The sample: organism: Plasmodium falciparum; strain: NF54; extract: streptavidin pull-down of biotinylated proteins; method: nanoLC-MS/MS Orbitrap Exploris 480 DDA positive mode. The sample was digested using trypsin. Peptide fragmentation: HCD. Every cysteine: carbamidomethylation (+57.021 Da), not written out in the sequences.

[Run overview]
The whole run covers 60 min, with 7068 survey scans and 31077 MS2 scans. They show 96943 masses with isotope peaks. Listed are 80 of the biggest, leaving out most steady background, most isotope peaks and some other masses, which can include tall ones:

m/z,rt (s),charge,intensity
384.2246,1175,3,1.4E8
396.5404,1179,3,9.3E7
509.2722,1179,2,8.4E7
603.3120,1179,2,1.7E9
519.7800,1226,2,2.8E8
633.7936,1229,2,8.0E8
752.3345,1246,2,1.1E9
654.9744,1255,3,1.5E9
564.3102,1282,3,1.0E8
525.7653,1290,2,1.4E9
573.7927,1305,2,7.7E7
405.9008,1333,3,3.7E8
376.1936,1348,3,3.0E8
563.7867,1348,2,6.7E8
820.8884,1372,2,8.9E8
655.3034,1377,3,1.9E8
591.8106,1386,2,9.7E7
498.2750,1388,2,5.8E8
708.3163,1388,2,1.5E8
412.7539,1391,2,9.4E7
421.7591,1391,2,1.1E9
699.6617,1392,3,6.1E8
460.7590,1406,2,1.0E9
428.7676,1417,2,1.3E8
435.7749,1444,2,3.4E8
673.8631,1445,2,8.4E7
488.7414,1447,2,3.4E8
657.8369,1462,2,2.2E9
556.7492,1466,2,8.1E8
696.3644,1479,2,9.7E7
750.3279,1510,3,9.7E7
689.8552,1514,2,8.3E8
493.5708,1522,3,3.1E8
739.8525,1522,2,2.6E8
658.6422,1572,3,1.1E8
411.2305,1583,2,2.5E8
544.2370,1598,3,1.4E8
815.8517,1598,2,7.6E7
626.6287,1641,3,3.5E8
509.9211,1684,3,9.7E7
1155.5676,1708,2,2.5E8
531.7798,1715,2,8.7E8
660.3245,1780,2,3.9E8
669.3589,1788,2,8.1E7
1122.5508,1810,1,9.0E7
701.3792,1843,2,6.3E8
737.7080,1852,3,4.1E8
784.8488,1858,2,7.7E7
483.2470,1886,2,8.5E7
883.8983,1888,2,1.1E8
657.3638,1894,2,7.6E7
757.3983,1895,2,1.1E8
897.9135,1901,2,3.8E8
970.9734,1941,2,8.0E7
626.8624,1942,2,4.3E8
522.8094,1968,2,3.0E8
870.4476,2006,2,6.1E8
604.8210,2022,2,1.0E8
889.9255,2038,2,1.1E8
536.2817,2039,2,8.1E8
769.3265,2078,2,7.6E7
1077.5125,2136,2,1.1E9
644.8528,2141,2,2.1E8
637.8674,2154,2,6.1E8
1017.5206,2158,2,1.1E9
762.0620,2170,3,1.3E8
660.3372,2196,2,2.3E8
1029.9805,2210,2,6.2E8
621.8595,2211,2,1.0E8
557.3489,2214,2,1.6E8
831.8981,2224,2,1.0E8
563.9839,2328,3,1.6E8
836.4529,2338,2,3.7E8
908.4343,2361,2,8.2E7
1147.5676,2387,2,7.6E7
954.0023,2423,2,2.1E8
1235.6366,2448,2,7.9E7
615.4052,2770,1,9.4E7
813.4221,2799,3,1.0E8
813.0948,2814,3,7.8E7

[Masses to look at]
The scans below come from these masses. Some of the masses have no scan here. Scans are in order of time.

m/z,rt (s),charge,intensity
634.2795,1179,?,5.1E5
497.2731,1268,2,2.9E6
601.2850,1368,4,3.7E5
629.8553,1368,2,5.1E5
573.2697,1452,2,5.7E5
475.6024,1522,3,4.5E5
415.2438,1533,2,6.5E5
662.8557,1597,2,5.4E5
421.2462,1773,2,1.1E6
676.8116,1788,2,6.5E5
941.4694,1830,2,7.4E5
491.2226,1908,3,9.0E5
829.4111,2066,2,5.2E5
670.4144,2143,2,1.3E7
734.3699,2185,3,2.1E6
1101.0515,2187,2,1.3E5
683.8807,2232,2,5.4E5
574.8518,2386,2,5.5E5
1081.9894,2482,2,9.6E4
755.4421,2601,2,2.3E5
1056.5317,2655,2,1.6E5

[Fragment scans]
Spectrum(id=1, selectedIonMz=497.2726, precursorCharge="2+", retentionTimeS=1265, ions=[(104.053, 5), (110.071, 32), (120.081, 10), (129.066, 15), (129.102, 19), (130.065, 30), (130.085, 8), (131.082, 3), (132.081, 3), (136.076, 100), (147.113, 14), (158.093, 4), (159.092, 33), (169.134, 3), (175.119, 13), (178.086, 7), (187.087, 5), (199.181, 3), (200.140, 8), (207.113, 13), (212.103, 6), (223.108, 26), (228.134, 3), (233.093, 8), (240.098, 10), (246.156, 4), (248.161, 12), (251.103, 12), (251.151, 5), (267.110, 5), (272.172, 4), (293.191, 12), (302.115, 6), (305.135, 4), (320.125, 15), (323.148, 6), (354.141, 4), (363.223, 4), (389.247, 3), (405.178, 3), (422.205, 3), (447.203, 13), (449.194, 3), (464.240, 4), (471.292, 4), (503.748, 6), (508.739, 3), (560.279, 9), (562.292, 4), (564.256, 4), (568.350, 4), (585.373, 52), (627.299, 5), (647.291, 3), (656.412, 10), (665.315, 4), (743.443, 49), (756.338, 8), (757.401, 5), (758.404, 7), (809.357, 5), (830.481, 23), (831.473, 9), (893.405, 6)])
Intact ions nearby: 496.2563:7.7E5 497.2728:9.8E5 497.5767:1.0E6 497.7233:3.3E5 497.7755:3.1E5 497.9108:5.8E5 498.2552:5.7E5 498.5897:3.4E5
ID: YSSAPVTIR
Est. probability: 99%
Runners-up: none in contention
Annotation: 136.076 = immonium Y; 158.093 = y1-17; 175.119 = y1; 223.108 = a2; 233.093 = b2-18; 251.103 = b2; 293.191 = y5^2+; 320.125 = b3-18; 363.223 = y7-18^2+; 389.247 = y3; 471.292 = y4-17; 568.350 = y5-17; 585.373 = y5; 656.412 = y6; 743.443 = y7; 830.481 = y8
Looks chimeric with: EQNILHEYSETK (3+), giving 147.113 = y1; 248.161 = y2; 464.240 = y4; 627.299 = y5; 756.338 = y6; 893.405 = y7

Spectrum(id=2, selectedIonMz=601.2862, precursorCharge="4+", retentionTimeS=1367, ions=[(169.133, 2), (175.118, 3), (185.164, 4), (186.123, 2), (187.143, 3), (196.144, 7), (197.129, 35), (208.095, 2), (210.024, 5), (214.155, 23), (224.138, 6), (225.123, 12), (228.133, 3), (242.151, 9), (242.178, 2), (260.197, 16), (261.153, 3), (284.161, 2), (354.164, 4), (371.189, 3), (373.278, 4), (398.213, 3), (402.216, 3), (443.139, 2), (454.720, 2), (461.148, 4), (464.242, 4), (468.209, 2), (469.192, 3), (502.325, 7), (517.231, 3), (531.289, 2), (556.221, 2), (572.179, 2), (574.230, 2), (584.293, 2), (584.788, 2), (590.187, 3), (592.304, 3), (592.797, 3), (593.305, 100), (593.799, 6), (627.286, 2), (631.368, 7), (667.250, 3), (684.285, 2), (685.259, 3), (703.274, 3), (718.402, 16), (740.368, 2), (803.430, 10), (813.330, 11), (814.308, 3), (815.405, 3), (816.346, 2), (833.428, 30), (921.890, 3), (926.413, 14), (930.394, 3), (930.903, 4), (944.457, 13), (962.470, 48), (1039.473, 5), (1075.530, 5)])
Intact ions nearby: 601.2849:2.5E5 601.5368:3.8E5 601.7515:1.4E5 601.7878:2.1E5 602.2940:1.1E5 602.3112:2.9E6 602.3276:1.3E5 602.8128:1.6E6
ID: LQSTINEYSHNFNNLNDHNK
Est. probability: 90%
Runners-up: none in contention
Annotation: 214.155 = a2; 224.138 = b2-18; 225.123 = b2-17; 242.151 = b2; 261.153 = y2; 398.213 = y3; 627.286 = y5; 740.368 = y6; 921.890 = y15-17^2+; 930.394 = y15^2+; 930.903 = y15^2+ 13C

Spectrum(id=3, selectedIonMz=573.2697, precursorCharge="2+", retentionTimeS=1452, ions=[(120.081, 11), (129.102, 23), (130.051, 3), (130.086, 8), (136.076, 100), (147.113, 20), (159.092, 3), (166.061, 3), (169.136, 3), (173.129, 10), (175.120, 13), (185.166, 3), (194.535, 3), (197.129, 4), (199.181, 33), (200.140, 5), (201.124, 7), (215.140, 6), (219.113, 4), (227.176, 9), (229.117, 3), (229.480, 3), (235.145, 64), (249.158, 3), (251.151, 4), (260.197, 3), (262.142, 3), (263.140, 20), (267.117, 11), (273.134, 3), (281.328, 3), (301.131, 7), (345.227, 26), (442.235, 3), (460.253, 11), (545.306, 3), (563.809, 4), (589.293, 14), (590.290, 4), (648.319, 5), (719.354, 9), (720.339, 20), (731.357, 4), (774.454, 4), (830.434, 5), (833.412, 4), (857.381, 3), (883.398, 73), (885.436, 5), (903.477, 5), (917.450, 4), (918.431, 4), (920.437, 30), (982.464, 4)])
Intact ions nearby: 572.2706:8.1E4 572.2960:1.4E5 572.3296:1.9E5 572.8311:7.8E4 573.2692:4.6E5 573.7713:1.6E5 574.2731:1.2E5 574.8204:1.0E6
ID: YVYMEN(+0.98)GIR
Est. probability: 99%
Runners-up: none in contention
Annotation: 136.076 = immonium Y; 175.120 = y1; 235.145 = a2; 263.140 = b2; 345.227 = y3; 460.253 = y4; 589.293 = y5; 720.339 = y6; 883.398 = y7; 982.464 = y8

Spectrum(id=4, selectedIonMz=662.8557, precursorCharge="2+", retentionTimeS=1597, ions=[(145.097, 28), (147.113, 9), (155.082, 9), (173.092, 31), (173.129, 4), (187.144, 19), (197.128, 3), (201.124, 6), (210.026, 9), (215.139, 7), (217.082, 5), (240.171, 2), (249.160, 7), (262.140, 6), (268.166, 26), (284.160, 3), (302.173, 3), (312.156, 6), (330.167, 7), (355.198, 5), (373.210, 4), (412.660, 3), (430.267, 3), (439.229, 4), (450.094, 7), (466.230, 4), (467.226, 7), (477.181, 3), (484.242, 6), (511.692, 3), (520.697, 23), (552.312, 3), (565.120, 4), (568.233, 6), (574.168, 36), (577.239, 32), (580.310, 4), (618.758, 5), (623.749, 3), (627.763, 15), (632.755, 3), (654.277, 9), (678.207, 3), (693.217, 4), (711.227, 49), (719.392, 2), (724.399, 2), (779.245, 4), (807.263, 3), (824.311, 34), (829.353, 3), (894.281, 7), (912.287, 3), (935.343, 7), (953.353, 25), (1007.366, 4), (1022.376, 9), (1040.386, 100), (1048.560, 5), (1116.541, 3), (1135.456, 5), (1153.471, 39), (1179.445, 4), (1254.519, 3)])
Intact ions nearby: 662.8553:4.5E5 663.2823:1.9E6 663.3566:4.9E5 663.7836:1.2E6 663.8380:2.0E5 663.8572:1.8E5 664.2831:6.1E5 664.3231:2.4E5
ID: YLTDLTTSPVSK
Est. probability: 35%
Runners-up: none in contention
Annotation: 147.113 = y1; 249.160 = a2; 430.267 = y4; 719.392 = y7; 1048.560 = y10

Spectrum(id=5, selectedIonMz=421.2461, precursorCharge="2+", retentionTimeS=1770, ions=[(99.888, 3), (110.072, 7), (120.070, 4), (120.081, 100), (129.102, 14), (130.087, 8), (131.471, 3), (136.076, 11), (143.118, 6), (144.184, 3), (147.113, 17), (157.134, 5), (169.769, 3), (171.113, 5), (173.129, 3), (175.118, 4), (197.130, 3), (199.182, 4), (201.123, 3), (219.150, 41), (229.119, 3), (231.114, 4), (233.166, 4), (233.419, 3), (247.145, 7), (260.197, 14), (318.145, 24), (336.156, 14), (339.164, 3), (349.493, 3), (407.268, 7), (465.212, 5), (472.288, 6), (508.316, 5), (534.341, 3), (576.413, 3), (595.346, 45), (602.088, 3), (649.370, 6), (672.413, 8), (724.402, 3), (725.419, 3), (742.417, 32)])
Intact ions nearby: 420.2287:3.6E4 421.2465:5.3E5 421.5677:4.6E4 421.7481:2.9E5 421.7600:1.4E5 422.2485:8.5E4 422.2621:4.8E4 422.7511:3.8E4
ID: VFSTFLK
Est. probability: 99%
Runners-up: none in contention
Annotation: 120.081 = immonium F; 129.102 = y1-18; 130.087 = y1-17; 147.113 = y1; 219.150 = a2; 247.145 = b2; 260.197 = y2; 318.145 = int(FST-18); 336.156 = int(FST); 407.268 = y3; 508.316 = y4; 595.346 = y5; 724.402 = y6-18; 742.417 = y6

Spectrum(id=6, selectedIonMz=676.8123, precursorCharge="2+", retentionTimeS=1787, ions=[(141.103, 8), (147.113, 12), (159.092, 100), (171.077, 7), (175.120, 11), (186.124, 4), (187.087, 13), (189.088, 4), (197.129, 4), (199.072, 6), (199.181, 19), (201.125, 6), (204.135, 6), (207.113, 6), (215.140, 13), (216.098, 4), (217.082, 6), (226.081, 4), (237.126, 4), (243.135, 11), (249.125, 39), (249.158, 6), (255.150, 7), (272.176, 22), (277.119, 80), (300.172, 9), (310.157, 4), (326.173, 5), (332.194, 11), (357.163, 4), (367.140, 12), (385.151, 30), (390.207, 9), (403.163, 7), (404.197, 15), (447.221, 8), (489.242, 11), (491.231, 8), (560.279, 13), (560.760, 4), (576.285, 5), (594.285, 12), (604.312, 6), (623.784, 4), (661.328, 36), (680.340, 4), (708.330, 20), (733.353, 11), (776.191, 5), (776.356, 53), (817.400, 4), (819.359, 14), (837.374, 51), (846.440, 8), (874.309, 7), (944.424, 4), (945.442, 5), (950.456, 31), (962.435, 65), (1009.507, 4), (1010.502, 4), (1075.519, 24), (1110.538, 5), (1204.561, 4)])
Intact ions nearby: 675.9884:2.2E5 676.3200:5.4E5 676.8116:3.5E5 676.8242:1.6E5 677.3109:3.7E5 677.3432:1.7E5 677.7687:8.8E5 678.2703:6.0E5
ID: ESWIENFDNAK
Est. probability: 99%
Runners-up: none in contention
Annotation: 147.113 = y1; 159.092 = immonium W; 189.088 = a2; 199.072 = b2-18; 201.125 = y2-17; 217.082 = b2; 332.194 = y3; 385.151 = b3-18; 403.163 = b3; 447.221 = y4; 576.285 = y5-18; 594.285 = y5; 708.330 = y6; 819.359 = y7-18; 837.374 = y7; 950.456 = y8

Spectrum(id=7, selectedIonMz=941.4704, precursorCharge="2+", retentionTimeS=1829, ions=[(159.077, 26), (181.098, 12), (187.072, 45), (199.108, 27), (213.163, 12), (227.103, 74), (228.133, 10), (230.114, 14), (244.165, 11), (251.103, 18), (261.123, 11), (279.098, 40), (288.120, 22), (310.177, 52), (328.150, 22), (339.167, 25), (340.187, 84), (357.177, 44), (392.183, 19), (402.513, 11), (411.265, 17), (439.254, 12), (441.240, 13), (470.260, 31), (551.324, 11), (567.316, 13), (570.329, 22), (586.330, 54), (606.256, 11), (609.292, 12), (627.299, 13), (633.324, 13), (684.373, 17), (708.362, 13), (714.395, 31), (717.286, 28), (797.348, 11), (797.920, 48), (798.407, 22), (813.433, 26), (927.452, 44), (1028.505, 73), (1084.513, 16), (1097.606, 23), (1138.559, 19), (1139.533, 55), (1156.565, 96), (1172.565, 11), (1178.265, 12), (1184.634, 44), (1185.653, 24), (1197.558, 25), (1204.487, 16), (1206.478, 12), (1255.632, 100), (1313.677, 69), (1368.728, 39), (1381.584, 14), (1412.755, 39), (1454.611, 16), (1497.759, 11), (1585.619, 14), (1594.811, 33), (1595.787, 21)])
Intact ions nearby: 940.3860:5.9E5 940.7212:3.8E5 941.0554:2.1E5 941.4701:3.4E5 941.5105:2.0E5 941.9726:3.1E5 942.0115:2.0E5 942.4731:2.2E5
ID: GETPELVQTNENFIYK
Est. probability: 99%
Runners-up: none in contention
Annotation: 159.077 = a2; 181.098 = int(TP-18); 187.072 = b2; 199.108 = int(TP); 227.103 = int(PE); 228.133 = int(VQ); 230.114 = int(QT); 288.120 = b3; 310.177 = y2; 328.150 = int(ETP); 340.187 = int(PEL); 439.254 = int(PELV); 470.260 = int(ELVQ); 567.316 = int(PELVQ); 570.329 = y4; 609.292 = b6-18; 627.299 = b6; 684.373 = y5; 708.362 = b7-18; 927.452 = y7; 1028.505 = y8; 1138.559 = y9-18; 1139.533 = y9-17; 1156.565 = y9; 1255.632 = y10; 1368.728 = y11; 1497.759 = y12; 1594.811 = y13

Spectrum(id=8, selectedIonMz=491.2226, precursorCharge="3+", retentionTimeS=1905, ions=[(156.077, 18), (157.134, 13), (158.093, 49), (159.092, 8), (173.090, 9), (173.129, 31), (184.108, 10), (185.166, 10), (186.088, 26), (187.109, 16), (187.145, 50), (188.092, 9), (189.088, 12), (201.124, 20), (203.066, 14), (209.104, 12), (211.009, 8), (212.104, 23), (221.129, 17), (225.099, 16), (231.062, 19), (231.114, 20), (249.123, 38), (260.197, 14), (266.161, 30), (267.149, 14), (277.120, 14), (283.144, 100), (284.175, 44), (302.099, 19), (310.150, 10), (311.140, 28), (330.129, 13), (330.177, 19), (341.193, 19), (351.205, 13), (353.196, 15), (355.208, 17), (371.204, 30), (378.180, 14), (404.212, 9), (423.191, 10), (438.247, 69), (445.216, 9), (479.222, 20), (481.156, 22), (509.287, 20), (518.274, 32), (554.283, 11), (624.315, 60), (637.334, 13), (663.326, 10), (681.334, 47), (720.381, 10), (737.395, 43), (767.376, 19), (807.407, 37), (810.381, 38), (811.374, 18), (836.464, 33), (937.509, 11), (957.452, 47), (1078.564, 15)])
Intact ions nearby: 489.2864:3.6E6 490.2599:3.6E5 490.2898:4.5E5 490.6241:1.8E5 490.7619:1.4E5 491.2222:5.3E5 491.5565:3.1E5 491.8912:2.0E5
ID: NADDVFEYFSHK
Est. probability: 99%
Runners-up: none in contention
Annotation: 158.093 = a2; 186.088 = b2; 266.161 = y2-18; 267.149 = y2-17; 284.175 = y2; 302.099 = int(ADD); 330.129 = int(DDV); 353.196 = y3-18; 371.204 = y3; 479.222 = y7^2+; 518.274 = y4; 663.326 = y5-18; 681.334 = y5; 810.381 = y6; 957.452 = y7

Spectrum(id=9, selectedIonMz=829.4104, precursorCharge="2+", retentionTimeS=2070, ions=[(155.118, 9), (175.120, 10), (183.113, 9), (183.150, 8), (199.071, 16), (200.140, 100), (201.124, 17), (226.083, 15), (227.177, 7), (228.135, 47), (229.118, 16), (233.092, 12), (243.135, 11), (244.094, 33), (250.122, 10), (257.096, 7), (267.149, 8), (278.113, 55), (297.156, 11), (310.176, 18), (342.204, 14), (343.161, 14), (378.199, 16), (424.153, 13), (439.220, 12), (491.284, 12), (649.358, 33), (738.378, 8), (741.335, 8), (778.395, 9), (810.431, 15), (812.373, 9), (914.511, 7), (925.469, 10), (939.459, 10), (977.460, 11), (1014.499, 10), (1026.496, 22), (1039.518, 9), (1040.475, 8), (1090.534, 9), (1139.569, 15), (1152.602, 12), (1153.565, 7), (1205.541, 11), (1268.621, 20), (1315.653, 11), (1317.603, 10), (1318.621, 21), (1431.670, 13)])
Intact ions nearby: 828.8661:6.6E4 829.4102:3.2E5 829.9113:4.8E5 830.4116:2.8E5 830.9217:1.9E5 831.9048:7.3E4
ID: NIIDYNFEPIYEK
Est. probability: 99%
Runners-up: none in contention
Annotation: 200.140 = a2; 228.135 = b2; 342.204 = int(IID); 439.220 = y3; 649.358 = y5; 778.395 = y6; 925.469 = y7; 1039.518 = y8; 1317.603 = y10

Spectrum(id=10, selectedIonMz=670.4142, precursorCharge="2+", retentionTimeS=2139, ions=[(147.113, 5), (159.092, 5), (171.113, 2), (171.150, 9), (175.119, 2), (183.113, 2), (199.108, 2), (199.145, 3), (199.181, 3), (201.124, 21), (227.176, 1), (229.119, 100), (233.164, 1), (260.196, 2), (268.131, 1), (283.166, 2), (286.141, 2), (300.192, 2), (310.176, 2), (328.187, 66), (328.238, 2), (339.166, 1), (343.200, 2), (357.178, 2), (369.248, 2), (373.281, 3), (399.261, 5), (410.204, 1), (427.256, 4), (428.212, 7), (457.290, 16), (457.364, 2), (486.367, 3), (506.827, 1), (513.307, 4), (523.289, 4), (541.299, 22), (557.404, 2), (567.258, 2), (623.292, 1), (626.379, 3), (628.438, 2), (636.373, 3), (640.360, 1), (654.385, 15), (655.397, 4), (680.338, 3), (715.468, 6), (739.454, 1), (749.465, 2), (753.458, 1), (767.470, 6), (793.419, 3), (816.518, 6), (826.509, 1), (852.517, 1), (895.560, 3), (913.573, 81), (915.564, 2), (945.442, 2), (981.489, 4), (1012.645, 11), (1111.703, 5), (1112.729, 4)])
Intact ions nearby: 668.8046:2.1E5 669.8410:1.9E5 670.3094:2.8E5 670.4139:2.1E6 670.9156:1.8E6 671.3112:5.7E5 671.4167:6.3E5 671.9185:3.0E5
ID: VEVVPTSAALILK
Est. probability: 99%
Runners-up: none in contention
Annotation: 147.113 = y1; 171.113 = int(PT-28); 171.150 = int(VV-28); 199.108 = int(PT); 199.145 = int(VV); 199.181 = int(LI-28); 201.124 = a2; 227.176 = int(LI); 229.119 = b2; 260.196 = y2; 268.131 = int(PTS-18); 286.141 = int(PTS); 300.192 = a3; 310.176 = b3-18; 328.187 = b3; 343.200 = int(SAAL); 357.178 = int(PTSA); 369.248 = int(AALI); 373.281 = y3; 399.261 = a4; 427.256 = b4; 428.212 = int(PTSAA); 457.290 = y9^2+; 486.367 = y4; 506.827 = y10^2+; 541.299 = int(PTSAAL); 557.404 = y5; 628.438 = y6; 715.468 = y7; 816.518 = y8; 895.560 = y9-18; 913.573 = y9; 1012.645 = y10; 1111.703 = y11

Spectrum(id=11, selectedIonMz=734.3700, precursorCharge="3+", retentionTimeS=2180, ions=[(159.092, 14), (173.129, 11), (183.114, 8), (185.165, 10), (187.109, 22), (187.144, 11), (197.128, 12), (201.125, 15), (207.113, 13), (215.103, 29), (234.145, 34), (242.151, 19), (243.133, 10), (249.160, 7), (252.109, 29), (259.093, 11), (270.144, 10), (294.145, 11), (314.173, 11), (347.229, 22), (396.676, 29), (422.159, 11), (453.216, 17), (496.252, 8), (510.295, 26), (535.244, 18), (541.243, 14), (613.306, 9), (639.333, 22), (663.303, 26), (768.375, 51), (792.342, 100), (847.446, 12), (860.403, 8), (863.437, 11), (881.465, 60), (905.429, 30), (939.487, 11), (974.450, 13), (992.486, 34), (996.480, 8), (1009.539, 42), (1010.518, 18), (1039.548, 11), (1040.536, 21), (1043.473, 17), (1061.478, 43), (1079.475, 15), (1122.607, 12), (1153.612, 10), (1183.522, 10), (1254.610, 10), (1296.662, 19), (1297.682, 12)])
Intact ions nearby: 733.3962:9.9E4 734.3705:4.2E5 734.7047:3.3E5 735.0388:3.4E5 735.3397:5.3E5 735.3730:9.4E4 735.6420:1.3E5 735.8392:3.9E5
ID: NHPWQEISSLQLEEYLSK
Est. probability: 99%
Runners-up: none in contention
Annotation: 159.092 = immonium W; 173.129 = int(IS-28); 183.114 = int(IS-18); 201.125 = int(IS); 234.145 = y2; 242.151 = int(LQ); 243.133 = int(EI); 252.109 = b2; 259.093 = int(EE); 347.229 = y3; 396.676 = b6^2+; 422.159 = int(EEY); 453.216 = b7^2+; 496.252 = y8-18^2+; 510.295 = y4; 535.244 = b4; 541.243 = int(PWQE); 639.333 = y5; 663.303 = b5; 768.375 = y6; 792.342 = b6; 881.465 = y7; 905.429 = b7; 974.450 = b8-18; 992.486 = y8-17; 1009.539 = y8; 1061.478 = b9-18; 1079.475 = b9; 1122.607 = y9; 1296.662 = y11

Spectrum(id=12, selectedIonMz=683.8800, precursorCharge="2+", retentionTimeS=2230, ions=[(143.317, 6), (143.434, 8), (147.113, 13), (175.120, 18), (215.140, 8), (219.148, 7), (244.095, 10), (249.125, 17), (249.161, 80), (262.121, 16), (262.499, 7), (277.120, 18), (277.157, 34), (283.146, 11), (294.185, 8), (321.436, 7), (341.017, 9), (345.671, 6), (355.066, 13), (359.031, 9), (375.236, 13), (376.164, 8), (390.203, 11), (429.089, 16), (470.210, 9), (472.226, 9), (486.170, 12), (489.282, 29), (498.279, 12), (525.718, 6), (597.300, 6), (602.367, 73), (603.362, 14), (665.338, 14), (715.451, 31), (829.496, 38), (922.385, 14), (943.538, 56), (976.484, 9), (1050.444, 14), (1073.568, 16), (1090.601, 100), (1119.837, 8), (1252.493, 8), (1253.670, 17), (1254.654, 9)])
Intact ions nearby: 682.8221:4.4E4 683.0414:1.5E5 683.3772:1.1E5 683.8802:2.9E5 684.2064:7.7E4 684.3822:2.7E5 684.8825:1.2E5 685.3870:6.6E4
ID: IYFNNIINSIR
Est. probability: 99%
Runners-up: none in contention
Annotation: 175.120 = y1; 249.161 = a2; 262.121 = int(FN); 277.157 = b2; 375.236 = y3; 376.164 = int(FNN); 489.282 = y4; 602.367 = y5; 715.451 = y6; 829.496 = y7; 943.538 = y8; 1073.568 = y9-17; 1090.601 = y9; 1253.670 = y10

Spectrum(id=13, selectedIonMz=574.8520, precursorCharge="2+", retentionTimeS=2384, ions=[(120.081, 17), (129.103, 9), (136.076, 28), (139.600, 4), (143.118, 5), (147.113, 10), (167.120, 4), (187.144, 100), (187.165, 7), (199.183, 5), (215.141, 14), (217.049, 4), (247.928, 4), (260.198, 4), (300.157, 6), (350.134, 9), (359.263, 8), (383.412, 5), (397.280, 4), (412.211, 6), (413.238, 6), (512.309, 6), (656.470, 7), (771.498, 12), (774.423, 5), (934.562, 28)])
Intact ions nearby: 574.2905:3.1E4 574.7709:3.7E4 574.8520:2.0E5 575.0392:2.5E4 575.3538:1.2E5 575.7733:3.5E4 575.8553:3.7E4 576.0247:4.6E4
ID: TLYDALLVLK
Est. probability: 99%
Runners-up: none in contention
Annotation: 129.103 = y1-18; 136.076 = immonium Y; 147.113 = y1; 187.144 = a2; 215.141 = b2; 260.198 = y2; 300.157 = int(DAL); 350.134 = int(YDA); 359.263 = y3; 397.280 = int(ALLV); 413.238 = int(DALL); 656.470 = y6; 771.498 = y7; 934.562 = y8

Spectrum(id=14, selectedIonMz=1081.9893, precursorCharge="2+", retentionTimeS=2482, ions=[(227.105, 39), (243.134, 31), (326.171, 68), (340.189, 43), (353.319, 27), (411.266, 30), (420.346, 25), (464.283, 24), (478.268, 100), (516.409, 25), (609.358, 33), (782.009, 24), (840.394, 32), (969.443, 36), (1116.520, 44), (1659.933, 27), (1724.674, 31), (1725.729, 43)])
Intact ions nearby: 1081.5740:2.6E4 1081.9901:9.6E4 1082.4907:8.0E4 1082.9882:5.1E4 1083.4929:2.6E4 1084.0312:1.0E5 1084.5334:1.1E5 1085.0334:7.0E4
ID: IPEVFDCWFESGSMPYAK
Est. probability: 90%
Runners-up: none in contention
Annotation: 227.105 = int(PE); 326.171 = int(PEV); 340.189 = b3; 478.268 = y4; 840.394 = y8; 969.443 = y9; 1116.520 = y10

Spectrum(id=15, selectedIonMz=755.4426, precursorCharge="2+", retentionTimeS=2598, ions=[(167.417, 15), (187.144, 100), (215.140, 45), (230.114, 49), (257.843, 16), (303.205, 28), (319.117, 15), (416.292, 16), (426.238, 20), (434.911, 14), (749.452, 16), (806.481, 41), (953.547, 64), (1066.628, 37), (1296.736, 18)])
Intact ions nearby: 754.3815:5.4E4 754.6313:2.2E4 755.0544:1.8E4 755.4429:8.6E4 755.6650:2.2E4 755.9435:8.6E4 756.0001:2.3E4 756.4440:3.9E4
ID: TITQLFGGYLLGVK
Est. probability: 99%
Runners-up: none in contention
Annotation: 187.144 = a2; 215.140 = b2; 230.114 = int(TQ); 303.205 = y3; 416.292 = y4; 426.238 = b4-18; 749.452 = y7; 806.481 = y8; 953.547 = y9; 1066.628 = y10

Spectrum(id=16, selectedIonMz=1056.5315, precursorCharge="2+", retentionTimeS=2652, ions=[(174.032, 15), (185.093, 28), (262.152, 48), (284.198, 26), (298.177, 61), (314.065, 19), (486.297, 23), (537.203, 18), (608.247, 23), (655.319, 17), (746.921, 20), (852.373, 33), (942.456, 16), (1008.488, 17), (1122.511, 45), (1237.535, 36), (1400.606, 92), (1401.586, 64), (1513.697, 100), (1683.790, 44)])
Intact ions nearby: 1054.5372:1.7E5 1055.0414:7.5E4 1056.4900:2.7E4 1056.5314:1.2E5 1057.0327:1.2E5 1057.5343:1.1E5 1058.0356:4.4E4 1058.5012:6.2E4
ID: TTIIGIIYDNGVMLACDSR
Est. probability: 99%
Runners-up: none in contention
Annotation: 185.093 = b2-18; 262.152 = y2; 284.198 = int(IIG); 298.177 = b3-18; 486.297 = b5; 537.203 = y4; 608.247 = y5; 852.373 = y7; 1122.511 = y10; 1237.535 = y11; 1400.606 = y12; 1513.697 = y13; 1683.790 = y15

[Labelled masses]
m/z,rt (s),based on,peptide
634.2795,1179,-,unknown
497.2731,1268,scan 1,YSSAPVTIR
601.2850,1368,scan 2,LQSTINEYSHNFNNLNDHNK
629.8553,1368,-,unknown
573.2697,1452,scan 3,YVYMEN(+0.98)GIR
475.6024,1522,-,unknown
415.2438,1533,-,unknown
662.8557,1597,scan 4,YLTDLTTSPVSK (only a guess)
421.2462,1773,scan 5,VFSTFLK
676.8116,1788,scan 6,ESWIENFDNAK
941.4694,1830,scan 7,GETPELVQTNENFIYK
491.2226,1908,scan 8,NADDVFEYFSHK
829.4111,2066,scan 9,NIIDYNFEPIYEK
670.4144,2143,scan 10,VEVVPTSAALILK
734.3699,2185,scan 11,NHPWQEISSLQLEEYLSK
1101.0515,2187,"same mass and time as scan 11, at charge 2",NHPWQEISSLQLEEYLSK
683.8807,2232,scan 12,IYFNNIINSIR
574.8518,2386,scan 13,TLYDALLVLK
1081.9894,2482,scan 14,IPEVFDCWFESGSMPYAK
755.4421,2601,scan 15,TITQLFGGYLLGVK
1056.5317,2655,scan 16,TTIIGIIYDNGVMLACDSR